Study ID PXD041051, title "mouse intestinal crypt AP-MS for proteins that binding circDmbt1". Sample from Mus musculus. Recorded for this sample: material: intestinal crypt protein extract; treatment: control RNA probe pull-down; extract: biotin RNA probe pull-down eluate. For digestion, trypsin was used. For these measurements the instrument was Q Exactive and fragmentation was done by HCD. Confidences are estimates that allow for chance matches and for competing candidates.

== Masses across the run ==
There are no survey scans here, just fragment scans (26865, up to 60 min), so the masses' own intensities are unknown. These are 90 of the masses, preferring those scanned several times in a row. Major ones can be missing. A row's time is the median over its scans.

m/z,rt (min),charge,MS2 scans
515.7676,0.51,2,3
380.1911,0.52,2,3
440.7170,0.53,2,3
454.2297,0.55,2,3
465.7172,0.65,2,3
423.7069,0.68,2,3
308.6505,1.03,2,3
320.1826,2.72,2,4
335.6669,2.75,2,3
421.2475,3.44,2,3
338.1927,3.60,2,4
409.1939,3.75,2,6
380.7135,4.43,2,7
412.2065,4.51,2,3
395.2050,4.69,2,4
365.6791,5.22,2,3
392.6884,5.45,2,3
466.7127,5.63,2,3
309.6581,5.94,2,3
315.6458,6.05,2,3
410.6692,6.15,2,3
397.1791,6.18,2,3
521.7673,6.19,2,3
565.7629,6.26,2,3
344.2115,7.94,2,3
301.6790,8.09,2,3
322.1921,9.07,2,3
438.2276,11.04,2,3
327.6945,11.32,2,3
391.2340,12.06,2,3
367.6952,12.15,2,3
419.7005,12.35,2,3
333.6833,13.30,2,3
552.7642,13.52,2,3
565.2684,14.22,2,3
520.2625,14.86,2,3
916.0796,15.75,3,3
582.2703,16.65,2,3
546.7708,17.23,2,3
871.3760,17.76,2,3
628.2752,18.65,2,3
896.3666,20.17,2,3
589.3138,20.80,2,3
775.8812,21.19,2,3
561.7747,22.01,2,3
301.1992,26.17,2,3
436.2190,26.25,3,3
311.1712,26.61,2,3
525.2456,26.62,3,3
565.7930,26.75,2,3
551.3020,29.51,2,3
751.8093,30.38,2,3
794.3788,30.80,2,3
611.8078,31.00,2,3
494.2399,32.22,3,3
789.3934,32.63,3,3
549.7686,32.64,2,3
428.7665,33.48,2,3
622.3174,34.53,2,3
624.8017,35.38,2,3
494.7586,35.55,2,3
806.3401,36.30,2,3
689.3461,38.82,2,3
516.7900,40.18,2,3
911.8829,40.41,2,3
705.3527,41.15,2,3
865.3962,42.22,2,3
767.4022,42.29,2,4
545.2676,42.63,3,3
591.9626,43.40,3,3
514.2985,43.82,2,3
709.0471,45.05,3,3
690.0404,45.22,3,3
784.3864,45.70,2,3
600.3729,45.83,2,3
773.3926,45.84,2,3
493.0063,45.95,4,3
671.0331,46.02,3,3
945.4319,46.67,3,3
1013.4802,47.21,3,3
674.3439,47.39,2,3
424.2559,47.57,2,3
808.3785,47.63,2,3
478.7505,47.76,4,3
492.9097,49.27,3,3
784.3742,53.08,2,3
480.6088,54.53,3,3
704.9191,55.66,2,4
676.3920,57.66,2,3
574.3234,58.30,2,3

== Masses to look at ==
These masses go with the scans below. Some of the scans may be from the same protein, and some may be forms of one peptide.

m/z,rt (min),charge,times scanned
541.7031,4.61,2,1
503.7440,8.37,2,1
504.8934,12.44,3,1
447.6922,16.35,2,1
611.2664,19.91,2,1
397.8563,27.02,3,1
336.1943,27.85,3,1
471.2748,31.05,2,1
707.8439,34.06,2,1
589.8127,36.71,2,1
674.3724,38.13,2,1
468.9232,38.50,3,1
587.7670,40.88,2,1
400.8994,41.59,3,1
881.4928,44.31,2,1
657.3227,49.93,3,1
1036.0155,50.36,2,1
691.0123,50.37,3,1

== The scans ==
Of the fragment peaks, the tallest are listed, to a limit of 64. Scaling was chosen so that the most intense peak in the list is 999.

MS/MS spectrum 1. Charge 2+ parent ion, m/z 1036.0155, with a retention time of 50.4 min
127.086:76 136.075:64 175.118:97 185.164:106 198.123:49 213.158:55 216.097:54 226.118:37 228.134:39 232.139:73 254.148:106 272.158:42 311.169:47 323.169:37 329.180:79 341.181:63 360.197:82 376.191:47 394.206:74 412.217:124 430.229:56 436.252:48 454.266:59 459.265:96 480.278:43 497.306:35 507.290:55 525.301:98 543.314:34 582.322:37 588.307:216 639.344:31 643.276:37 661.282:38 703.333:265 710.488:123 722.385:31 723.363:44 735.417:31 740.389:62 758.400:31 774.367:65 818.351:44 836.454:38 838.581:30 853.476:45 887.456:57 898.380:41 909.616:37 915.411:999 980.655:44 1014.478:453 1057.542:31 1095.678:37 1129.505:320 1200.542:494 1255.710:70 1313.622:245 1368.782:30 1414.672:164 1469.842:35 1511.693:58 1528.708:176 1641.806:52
Fragment annotation: 175.12: y1, 232.14: y2, 360.20: y3, 459.27: y4, 588.31: y5, 703.33: y6, 818.35: y7, 915.41: y8, 1014.48: y9, 1129.51: y10, 1200.54: y11, 1313.62: y12, 1414.67: y13, 1528.71: y14, 1641.81: y15, 272.16: b3, 329.18: b4, 430.23: b5, 543.31: b6, 758.40: b8, 1057.54: b11, 898.38: y8-NH3, 1511.69: y14-NH3, 254.15: b3-H2O, 311.17: b4-H2O, 412.22: b5-H2O, 525.30: b6-H2O, 639.34: b7-H2O, 740.39: b8-H2O, 853.48: b9-H2O, 216.10: int. NT, 228.13: int. LN
Proposed sequence: ASLGTLNTLADVPDDEVQGR
Probability: 99%
Runners-up: none
Protein: Beta-1,4 N-acetylgalactosaminyltransferase 2 (B4galnt2, Q09199)

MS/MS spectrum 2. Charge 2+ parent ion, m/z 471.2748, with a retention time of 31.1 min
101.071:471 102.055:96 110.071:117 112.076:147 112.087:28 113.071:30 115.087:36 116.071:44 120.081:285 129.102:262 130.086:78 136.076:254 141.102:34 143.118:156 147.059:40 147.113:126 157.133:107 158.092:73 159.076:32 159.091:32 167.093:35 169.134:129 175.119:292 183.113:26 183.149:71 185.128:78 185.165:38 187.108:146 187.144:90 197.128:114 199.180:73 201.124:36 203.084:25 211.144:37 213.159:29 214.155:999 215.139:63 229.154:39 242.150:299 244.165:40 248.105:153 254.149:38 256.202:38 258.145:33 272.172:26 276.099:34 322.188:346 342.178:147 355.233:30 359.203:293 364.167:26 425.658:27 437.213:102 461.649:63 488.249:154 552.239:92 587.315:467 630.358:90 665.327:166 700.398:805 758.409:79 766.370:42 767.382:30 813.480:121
Fragment annotation: 175.12: y1, 359.20: y3, 488.25: y4, 587.32: y5, 700.40: y6, 813.48: y7, 242.15: b2, 355.23: b3, 158.09: y1-NH3, 342.18: y3-NH3, 101.07: a1, 214.16: a2, 185.17: int. IV-CO, 213.16: int. IV, 102.06: imm. E, 112.09: imm. R-NH3
Proposed sequence: [Carbamidomethyl]-ALIVEPSR
Probability: 85%
Runners-up: none
Protein: ATP-dependent RNA helicase DDX1 (Ddx1, Q91VR5)

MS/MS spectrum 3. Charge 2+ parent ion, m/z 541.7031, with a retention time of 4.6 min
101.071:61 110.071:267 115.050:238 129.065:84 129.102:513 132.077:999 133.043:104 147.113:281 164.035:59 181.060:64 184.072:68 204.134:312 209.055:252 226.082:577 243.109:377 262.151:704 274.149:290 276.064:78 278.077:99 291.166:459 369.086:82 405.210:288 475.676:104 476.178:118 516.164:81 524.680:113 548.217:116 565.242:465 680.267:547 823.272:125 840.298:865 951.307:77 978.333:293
Fragment annotation: 147.11: y1, 204.13: y2, 291.17: y3, 405.21: y4, 565.24: y5, 680.27: y6, 840.30: y7, 243.11: b2, 129.10: y1-H2O, 548.22: y5-NH3, 823.27: y7-NH3, 475.68: y8-H2O²⁺, 226.08: b2-NH3, 276.06: int. C[Carbamidomethyl]D, 101.07: imm. Q, 133.04: imm. C(cam), 476.18: y8-H2O²⁺ 13C
Proposed sequence: NQC[Carbamidomethyl]DC[Carbamidomethyl]NSGK
Probability: 99%
Runners-up: none
Protein: Beta-1,4 N-acetylgalactosaminyltransferase 2 (B4galnt2, Q09199)

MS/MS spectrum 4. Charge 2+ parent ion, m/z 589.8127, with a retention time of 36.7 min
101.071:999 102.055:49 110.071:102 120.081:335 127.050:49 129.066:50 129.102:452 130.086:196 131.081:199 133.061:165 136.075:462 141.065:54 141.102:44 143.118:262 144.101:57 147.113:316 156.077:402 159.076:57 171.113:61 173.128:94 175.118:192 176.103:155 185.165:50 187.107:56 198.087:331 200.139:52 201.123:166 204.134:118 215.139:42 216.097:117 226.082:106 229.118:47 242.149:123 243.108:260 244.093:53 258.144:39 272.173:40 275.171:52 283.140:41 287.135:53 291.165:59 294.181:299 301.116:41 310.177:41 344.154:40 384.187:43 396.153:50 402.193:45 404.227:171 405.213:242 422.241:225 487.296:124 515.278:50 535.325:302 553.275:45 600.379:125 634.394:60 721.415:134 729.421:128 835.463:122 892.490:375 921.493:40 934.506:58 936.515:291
Fragment annotation: 147.11: y1, 294.18: y2, 422.24: y3, 535.33: y4, 634.39: y5, 721.42: y6, 835.46: y7, 936.52: y8, 129.07: b1, 243.11: b2, 344.15: b3, 129.10: y1-H2O, 130.09: y1-NH3, 404.23: y3-H2O, 405.21: y3-NH3, 226.08: b2-NH3, 101.07: a1, 187.11: int. SV, 198.09: int. NT-H2O, 216.10: int. NT, 242.15: int. IQ, 120.08: imm. F
Proposed sequence: [Carbamidomethyl]-ANTNSVIQFK
Probability: 80%
Runners-up: none
Protein: Beta-1,4 N-acetylgalactosaminyltransferase 2 (B4galnt2, Q09199), if the peptide is right

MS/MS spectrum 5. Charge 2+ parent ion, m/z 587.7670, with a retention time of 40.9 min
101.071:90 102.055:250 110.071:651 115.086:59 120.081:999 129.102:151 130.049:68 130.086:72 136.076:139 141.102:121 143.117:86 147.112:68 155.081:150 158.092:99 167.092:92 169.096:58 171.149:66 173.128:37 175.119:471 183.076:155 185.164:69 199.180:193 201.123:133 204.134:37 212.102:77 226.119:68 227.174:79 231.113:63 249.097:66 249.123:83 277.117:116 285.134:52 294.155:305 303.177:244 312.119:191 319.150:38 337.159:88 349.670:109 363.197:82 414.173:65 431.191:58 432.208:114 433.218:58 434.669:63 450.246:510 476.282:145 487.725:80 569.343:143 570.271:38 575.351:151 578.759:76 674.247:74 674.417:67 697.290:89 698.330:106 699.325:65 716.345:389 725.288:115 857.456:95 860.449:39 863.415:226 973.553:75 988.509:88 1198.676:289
Fragment annotation: 175.12: y1, 303.18: y2, 450.25: y3, 294.16: y4²⁺, 716.35: y5, 863.42: y6, 432.21: y6²⁺, 183.08: b2, 312.12: b3, 725.29: b6, 158.09: y1-NH3, 433.22: y3-NH3, 570.27: y4-NH3, 698.33: y5-H2O, 699.33: y5-NH3, 349.67: y5-H2O²⁺, 487.73: y7-H2O²⁺, 155.08: a2, 697.29: a6, 578.76: prec-H2O²⁺, 249.12: int. EF-CO, 277.12: int. EF, 285.13: int. HF, 101.07: imm. Q, 102.06: imm. E, 110.07: imm. H, 120.08: imm. F
Proposed sequence: [Gln->pyro-Glu]-QAEFEHFQR
Probability: 99%
Runners-up: none
Protein: Beta-1,4 N-acetylgalactosaminyltransferase 2 (B4galnt2, Q09199)

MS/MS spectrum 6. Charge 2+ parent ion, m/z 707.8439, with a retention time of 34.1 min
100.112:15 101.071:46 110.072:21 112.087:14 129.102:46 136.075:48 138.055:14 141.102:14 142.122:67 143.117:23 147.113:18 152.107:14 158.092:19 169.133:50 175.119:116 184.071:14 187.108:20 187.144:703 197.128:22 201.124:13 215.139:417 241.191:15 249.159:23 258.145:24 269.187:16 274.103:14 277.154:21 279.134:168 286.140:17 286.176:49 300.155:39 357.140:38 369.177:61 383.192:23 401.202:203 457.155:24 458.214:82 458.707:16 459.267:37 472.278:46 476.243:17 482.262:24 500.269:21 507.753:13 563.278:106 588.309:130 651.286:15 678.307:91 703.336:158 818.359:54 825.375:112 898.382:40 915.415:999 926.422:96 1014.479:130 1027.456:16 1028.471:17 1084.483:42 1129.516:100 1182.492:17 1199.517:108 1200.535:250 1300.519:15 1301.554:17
Against scan 1, this peptide measures about 656.34 Da lighter. Shared peaks include that scan's y1, y4, y5, y6, y7, y8, y9 and y10. Moved by the same mass: scan 1's b11 to 401.20 (b4 here).
Fragment annotation: 175.12: y1, 459.27: y4, 588.31: y5, 703.34: y6, 818.36: y7, 915.42: y8, 458.21: y8²⁺, 1014.48: y9, 1129.52: y10, 215.14: b2, 286.18: b3, 401.20: b4, 500.27: b5, 158.09: y1-NH3, 898.38: y8-NH3, 197.13: b2-H2O, 383.19: b4-H2O, 482.26: b5-H2O, 187.14: a2, 472.28: a5, 286.14: int. ADV, 300.16: int. LAD, 457.16: int. PDDE, 101.07: imm. Q, 112.09: imm. R-NH3
Proposed sequence: TLADVPDDEVQGR
Probability: 99%
Runners-up: none
Protein: Beta-1,4 N-acetylgalactosaminyltransferase 2 (B4galnt2, Q09199)

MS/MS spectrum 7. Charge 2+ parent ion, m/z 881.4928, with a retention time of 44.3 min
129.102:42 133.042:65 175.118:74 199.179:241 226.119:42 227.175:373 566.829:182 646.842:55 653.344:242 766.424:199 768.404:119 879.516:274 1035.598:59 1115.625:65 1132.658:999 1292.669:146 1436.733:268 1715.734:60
Fragment annotation: 175.12: y1, 653.34: y5, 766.42: y6, 879.52: y7, 1035.60: y9, 1132.66: y10, 566.83: y10²⁺, 1292.67: y11, 646.84: y11²⁺, 1436.73: y13, 768.40: y14²⁺, 227.18: b2, 1115.63: y10-NH3, 199.18: a2, 133.04: imm. C(cam)
Proposed sequence: LLVGSC[Carbamidomethyl]PGVIINHQVR
Probability: 99%
Runners-up: none
Protein: Beta-1,4 N-acetylgalactosaminyltransferase 2 (B4galnt2, Q09199)

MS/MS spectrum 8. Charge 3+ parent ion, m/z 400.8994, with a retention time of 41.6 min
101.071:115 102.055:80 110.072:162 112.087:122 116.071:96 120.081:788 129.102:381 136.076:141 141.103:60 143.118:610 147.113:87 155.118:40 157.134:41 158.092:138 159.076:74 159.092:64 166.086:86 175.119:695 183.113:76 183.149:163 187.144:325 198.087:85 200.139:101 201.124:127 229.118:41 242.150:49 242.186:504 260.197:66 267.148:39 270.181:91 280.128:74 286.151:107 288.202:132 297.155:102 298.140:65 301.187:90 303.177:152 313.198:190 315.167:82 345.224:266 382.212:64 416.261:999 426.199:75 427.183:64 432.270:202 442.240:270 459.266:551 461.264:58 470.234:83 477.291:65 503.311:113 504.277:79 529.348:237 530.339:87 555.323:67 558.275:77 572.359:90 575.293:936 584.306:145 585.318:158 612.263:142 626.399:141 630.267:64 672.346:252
Fragment annotation: 175.12: y1, 303.18: y2, 416.26: y3, 529.35: y4, 626.40: y5, 313.20: b3, 575.29: b5, 672.35: b6, 158.09: y1-NH3, 286.15: y2-NH3, 120.08: b2-NH3²⁺, 242.15: int. LQ, 101.07: imm. Q, 112.09: imm. R-NH3
Proposed sequence: RVGFDPILQR
Probability: 99%
Runners-up: none
Protein: Beta-1,4 N-acetylgalactosaminyltransferase 2 (B4galnt2, Q09199)

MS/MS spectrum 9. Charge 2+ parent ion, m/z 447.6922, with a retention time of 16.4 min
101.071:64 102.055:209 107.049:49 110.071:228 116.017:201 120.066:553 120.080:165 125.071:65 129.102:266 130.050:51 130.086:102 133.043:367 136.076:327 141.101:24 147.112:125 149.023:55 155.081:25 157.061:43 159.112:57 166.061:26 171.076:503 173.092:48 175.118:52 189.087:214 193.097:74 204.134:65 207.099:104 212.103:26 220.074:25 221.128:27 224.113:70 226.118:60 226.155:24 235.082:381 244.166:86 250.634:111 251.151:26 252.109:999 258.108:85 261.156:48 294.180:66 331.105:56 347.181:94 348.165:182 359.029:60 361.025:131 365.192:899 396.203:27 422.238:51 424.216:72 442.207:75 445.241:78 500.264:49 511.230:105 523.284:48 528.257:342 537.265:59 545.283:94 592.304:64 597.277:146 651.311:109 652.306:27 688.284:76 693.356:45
Fragment annotation: 120.07: y1, 207.10: y2, 252.11: b2, 365.19: b3, 528.26: b4, 688.28: b5, 102.06: y1-H2O, 189.09: y2-H2O, 235.08: b2-NH3, 347.18: b3-H2O, 348.17: b3-NH3, 511.23: b4-NH3, 224.11: a2, 500.26: a4, 251.15: int. HL, 110.07: imm. H, 133.04: imm. C(cam), 136.08: imm. Y
Proposed sequence: NHLYC[Carbamidomethyl]ST
Probability: 98%
Runners-up: none
Protein: Beta-1,4 N-acetylgalactosaminyltransferase 2 (B4galnt2, Q09199)

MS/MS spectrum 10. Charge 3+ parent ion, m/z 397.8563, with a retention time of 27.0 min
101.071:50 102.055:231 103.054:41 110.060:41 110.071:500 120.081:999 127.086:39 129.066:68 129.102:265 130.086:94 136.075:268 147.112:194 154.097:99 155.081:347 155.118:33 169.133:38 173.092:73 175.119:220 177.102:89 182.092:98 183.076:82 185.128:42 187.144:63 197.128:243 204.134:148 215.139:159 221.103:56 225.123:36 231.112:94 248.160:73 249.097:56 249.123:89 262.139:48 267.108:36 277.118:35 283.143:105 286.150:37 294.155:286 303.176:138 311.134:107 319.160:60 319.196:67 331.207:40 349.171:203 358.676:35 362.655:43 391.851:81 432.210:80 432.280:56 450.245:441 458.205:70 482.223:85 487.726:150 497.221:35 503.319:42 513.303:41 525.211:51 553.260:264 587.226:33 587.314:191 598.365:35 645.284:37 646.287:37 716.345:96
Against scan 5, this peptide measures about 17.03 Da heavier. Shared peaks include scan 5's y1, y2, y3, y4²⁺, y5 and y6²⁺.
Fragment annotation: 175.12: y1, 303.18: y2, 450.25: y3, 294.16: y4²⁺, 716.35: y5, 358.68: y5²⁺, 432.21: y6²⁺, 286.15: y2-NH3, 487.73: y7-H2O²⁺, 182.09: b2-H2O, 183.08: b2-NH3, 311.13: b3-H2O, 458.21: b4-H2O, 362.66: b6-H2O²⁺, 101.07: a1, 391.85: prec-H2O³⁺, 249.10: int. EH-H2O, 249.12: int. EF-CO, 267.11: int. EH, 277.12: int. EF, 102.06: imm. E, 110.07: imm. H, 120.08: imm. F
Proposed sequence: QAEFEHFQR
Probability: 99%
Runners-up: none
Protein: Beta-1,4 N-acetylgalactosaminyltransferase 2 (B4galnt2, Q09199)

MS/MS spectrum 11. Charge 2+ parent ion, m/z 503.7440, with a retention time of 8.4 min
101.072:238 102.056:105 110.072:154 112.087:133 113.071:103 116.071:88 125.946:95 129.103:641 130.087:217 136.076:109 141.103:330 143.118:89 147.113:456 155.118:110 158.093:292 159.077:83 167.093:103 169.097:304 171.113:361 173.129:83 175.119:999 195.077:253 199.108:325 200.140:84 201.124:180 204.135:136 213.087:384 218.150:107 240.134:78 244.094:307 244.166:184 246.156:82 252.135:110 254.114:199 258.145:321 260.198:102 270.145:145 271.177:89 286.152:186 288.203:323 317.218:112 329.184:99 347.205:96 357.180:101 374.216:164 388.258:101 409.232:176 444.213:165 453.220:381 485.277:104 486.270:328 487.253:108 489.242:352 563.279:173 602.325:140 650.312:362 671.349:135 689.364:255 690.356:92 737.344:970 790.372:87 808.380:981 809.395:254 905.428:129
Fragment annotation: 175.12: y1, 246.16: y2, 347.21: y3, 563.28: y5, 650.31: y6, 737.34: y7, 808.38: y8, 905.43: y9, 453.22: y9²⁺, 199.11: b2, 270.15: b3, 357.18: b4, 444.21: b5, 158.09: y1-NH3, 790.37: y8-H2O, 252.14: b3-H2O, 171.11: a2, 329.18: a4, 102.06: imm. E, 112.09: imm. R-NH3
Proposed sequence: TPASSSETAR
Probability: 99%
Runners-up: none
Protein: Echinoderm microtubule-associated protein-like 4 (Eml4, Q3UMY5)

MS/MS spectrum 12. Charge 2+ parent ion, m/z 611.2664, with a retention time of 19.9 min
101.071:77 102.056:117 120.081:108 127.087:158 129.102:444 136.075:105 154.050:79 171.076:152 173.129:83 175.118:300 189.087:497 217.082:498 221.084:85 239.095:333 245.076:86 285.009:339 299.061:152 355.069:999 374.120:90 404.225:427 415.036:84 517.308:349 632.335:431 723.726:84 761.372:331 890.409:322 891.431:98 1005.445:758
Fragment annotation: 175.12: y1, 404.23: y4, 517.31: y5, 632.34: y6, 761.37: y7, 1005.45: y9, 217.08: b2, 189.09: a2, 245.08: int. ED, 374.12: int. EDE, 102.06: imm. E
Proposed sequence: SEDEEDLGTAR
Probability: 99%
Runners-up: none
Protein: Tudor domain-containing protein 3 (Tdrd3, Q91W18)

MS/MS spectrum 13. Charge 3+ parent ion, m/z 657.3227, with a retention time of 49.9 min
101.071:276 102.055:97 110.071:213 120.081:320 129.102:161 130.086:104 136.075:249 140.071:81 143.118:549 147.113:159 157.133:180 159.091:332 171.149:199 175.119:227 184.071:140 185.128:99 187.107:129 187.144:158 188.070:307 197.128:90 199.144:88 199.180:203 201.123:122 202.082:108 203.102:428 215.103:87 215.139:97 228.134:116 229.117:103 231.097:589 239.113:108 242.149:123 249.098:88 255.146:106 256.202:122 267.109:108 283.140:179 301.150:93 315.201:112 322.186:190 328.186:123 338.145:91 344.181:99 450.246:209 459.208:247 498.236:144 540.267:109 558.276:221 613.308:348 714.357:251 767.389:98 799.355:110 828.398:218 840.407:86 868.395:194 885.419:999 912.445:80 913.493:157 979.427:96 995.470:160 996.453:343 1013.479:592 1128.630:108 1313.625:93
Fragment annotation: 175.12: y1, 322.19: y2, 450.25: y3, 613.31: y4, 828.40: y6, 885.42: y7, 1013.48: y8, 1313.63: y12, 231.10: b2, 344.18: b3, 459.21: b4, 558.28: b5, 868.40: y7-NH3, 995.47: y8-H2O, 996.45: y8-NH3, 498.24: y8-H2O²⁺, 540.27: b5-H2O, 840.41: b9-H2O, 203.10: a2, 171.15: int. VV-CO, 184.07: int. GGS-H2O, 187.11: int. SV, 199.14: int. VV, 201.12: int. LD-CO, 202.08: int. GGS, 215.10: int. DV, 228.13: int. VQ, 229.12: int. LD, 301.15: int. VGGS, 328.19: int. LDV, 101.07: imm. Q, 102.06: imm. E, 120.08: imm. F, 136.08: imm. Y
Proposed sequence: TELDVVGGSVQGNTYQFR
Probability: 99%
Runners-up: none
Protein: Beta-1,4 N-acetylgalactosaminyltransferase 2 (B4galnt2, Q09199)

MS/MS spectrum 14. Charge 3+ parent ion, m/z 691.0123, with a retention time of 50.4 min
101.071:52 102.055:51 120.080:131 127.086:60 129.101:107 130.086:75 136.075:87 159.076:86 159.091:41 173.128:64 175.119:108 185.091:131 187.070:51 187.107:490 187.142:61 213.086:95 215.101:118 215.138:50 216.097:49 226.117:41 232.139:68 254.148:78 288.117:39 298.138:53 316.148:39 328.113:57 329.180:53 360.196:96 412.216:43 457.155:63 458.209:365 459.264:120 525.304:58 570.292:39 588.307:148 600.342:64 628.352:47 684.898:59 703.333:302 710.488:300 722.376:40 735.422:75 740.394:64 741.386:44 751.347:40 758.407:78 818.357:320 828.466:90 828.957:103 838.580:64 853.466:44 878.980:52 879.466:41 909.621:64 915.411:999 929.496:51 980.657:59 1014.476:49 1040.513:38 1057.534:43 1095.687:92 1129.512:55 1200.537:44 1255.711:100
Same neutral mass as scan 1, in a different charge state and at about the same time. Shared peaks include that scan's y4, y5, y6, y7, y8, y9, y10 and y11.
Fragment annotation: 175.12: y1, 232.14: y2, 360.20: y3, 459.26: y4, 588.31: y5, 703.33: y6, 818.36: y7, 915.41: y8, 458.21: y8²⁺, 1014.48: y9, 1129.51: y10, 1200.54: y11, 159.08: b2, 329.18: b4, 758.41: b8, 1057.53: b11, 570.29: y5-H2O, 254.15: b3-H2O, 412.22: b5-H2O, 525.30: b6-H2O, 740.39: b8-H2O, 853.47: b9-H2O, 1040.51: b11-NH3, 185.09: int. PD-CO, 187.07: int. AD, 187.11: int. DV-CO, 187.14: int. TL-CO, 213.09: int. PD, 215.10: int. DV, 215.14: int. TL, 216.10: int. NT, 328.11: int. PDD, 457.16: int. PDDE, 101.07: imm. Q, 102.06: imm. E
Proposed sequence: ASLGTLNTLADVPDDEVQGR
Probability: 99%
Runners-up: none
Protein: Beta-1,4 N-acetylgalactosaminyltransferase 2 (B4galnt2, Q09199)

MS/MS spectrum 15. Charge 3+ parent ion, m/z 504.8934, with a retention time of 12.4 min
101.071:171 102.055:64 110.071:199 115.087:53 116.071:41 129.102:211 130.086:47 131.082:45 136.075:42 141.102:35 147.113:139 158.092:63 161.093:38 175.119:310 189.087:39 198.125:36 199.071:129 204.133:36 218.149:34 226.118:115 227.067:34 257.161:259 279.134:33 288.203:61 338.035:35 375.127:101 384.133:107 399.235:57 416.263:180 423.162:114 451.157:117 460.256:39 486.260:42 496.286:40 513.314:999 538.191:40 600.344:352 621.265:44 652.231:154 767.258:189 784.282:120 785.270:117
Fragment annotation: 175.12: y1, 288.20: y2, 416.26: y3, 513.31: y4, 257.16: y4²⁺, 600.34: y5, 785.27: b7, 158.09: y1-NH3, 399.24: y3-NH3, 496.29: y4-NH3, 227.07: b2-H2O, 451.16: b4-H2O, 538.19: b5-H2O, 652.23: b6-H2O, 767.26: b7-H2O, 384.13: b7-H2O²⁺, 102.06: a1, 198.13: int. PQ-CO, 226.12: int. PQ, 101.07: imm. Q, 110.07: imm. H
Proposed sequence: EDSHSNDQSPQIR
Probability: 99%
Runners-up: none
Protein: Echinoderm microtubule-associated protein-like 4 (Eml4, Q3UMY5)

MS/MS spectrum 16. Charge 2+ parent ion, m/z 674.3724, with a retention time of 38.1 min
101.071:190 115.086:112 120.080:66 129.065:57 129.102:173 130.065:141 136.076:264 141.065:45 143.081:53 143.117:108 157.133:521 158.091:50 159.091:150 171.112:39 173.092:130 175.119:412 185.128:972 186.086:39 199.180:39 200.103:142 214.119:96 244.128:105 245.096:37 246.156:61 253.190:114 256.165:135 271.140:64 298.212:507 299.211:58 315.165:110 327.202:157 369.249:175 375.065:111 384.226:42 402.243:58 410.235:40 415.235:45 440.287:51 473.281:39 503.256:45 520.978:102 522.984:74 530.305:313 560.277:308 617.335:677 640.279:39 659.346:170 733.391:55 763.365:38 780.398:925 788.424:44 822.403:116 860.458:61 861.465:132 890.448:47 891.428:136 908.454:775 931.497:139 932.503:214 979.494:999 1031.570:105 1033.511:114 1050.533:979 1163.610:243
Fragment annotation: 175.12: y1, 402.24: y3, 473.28: y4, 530.31: y5, 617.34: y6, 780.40: y7, 908.45: y8, 979.49: y9, 1050.53: y10, 1163.61: y11, 185.13: b2, 298.21: b3, 369.25: b4, 440.29: b5, 158.09: y1-NH3, 763.37: y7-NH3, 890.45: y8-H2O, 891.43: y8-NH3, 1033.51: y10-NH3, 157.13: a2, 115.09: int. AA-CO, 129.07: int. GA, 143.08: int. AA, 200.10: int. AQ, 256.17: int. IAA, 271.14: int. AAQ, 384.23: int. IAAQ, 101.07: imm. Q, 136.08: imm. Y
Proposed sequence: ALIAAQYSGAQVR
Probability: 99%
Runners-up: none
Protein: Elongation factor 1-gamma (Eef1g, Q9D8N0)

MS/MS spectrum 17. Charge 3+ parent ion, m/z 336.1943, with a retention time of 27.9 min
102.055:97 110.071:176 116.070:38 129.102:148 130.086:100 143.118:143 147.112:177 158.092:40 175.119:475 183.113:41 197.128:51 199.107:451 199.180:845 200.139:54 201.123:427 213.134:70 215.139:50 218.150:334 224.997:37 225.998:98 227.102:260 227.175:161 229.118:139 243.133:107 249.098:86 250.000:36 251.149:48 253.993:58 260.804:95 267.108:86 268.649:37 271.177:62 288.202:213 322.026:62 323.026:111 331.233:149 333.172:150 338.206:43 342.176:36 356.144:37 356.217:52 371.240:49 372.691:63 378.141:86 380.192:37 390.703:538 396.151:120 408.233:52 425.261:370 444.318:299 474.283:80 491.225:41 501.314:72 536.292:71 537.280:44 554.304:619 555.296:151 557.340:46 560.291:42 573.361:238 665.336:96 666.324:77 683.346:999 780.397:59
Fragment annotation: 175.12: y1, 288.20: y2, 425.26: y3, 213.13: y3²⁺, 554.30: y4, 683.35: y5, 342.18: y5²⁺, 780.40: y6, 390.70: y6²⁺, 260.80: y6³⁺, 227.18: b2, 158.09: y1-NH3, 271.18: y2-NH3, 408.23: y3-NH3, 536.29: y4-H2O, 537.28: y4-NH3, 268.65: y4-H2O²⁺, 665.34: y5-H2O, 666.32: y5-NH3, 333.17: y5-H2O²⁺, 199.18: a2, 199.11: int. PE-CO, 227.10: int. PE, 249.10: int. EH-H2O, 251.15: int. HL, 267.11: int. EH, 356.14: int. PEE, 378.14: int. EEH-H2O, 380.19: int. EHL, 396.15: int. EEH, 102.06: imm. E, 110.07: imm. H
Proposed sequence: LLPEEHLR
Probability: 99%
Runners-up: none
Protein: Beta-1,4 N-acetylgalactosaminyltransferase 2 (B4galnt2, Q09199)

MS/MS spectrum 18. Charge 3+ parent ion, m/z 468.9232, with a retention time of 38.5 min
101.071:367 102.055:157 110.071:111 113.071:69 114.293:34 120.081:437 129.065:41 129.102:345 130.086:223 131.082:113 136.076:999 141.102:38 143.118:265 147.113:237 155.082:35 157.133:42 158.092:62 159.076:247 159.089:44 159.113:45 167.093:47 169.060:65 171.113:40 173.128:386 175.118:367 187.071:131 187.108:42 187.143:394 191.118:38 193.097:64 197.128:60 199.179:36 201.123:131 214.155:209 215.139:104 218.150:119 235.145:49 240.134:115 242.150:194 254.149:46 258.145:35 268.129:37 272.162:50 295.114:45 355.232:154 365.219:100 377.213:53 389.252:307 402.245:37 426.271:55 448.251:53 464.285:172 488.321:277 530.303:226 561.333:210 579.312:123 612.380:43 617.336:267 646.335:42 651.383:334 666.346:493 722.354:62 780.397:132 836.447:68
Relative to scan 16, this peptide measures about 57.02 Da heavier. Shared peaks include that scan's y1, y3, y5, y6 and y7. Moved by the same mass: that scan's b2 to 242.15, b3 to 355.23, b4 to 426.27.
Fragment annotation: 175.12: y1, 402.25: y3, 530.30: y5, 617.34: y6, 780.40: y7, 129.07: b1, 242.15: b2, 355.23: b3, 426.27: b4, 158.09: y1-NH3, 101.07: a1, 214.16: a2, 136.08: imm. Y
Proposed sequence: [Carbamidomethyl]-ALIAAQYSGAQVR
Probability: 85%
Runners-up: none
Protein: Elongation factor 1-gamma (Eef1g, Q9D8N0)

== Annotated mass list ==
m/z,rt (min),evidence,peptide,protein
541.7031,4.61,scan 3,NQC[Carbamidomethyl]DC[Carbamidomethyl]NSGK,B4galnt2
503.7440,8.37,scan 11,TPASSSETAR,Eml4
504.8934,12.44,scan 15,EDSHSNDQSPQIR,Eml4
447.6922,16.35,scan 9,NHLYC[Carbamidomethyl]ST,B4galnt2
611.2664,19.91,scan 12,SEDEEDLGTAR,Tdrd3
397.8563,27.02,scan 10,QAEFEHFQR,B4galnt2
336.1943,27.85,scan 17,LLPEEHLR,B4galnt2
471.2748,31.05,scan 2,[Carbamidomethyl]-ALIVEPSR,Ddx1
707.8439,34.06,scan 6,TLADVPDDEVQGR,B4galnt2
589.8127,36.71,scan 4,[Carbamidomethyl]-ANTNSVIQFK (uncertain),"B4galnt2, if the peptide is right"
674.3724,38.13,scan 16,ALIAAQYSGAQVR,Eef1g
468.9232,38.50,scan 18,[Carbamidomethyl]-ALIAAQYSGAQVR,Eef1g
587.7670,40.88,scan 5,[Gln->pyro-Glu]-QAEFEHFQR,B4galnt2
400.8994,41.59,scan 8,RVGFDPILQR,B4galnt2
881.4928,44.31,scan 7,LLVGSC[Carbamidomethyl]PGVIINHQVR,B4galnt2
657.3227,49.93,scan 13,TELDVVGGSVQGNTYQFR,B4galnt2
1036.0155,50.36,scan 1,ASLGTLNTLADVPDDEVQGR,B4galnt2
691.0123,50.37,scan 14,ASLGTLNTLADVPDDEVQGR,B4galnt2

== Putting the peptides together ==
- Scans 1, 3, 5, 6, 7, 8, 9, 10, 13, 14 and 17: 9 peptides of Beta-1,4 N-acetylgalactosaminyltransferase 2 (B4galnt2, Q09199). These scans cover residues 60-67, 81-89, 113-121, 175-194, 365-382, 429-438, 452-467 and 504-510 of its 510 residues. Scan 4 may belong here too.
- Scans 11 and 15: 2 peptides of Echinoderm microtubule-associated protein-like 4 (Eml4, Q3UMY5). These scans cover residues 130-142 and 895-904 of its 988 residues.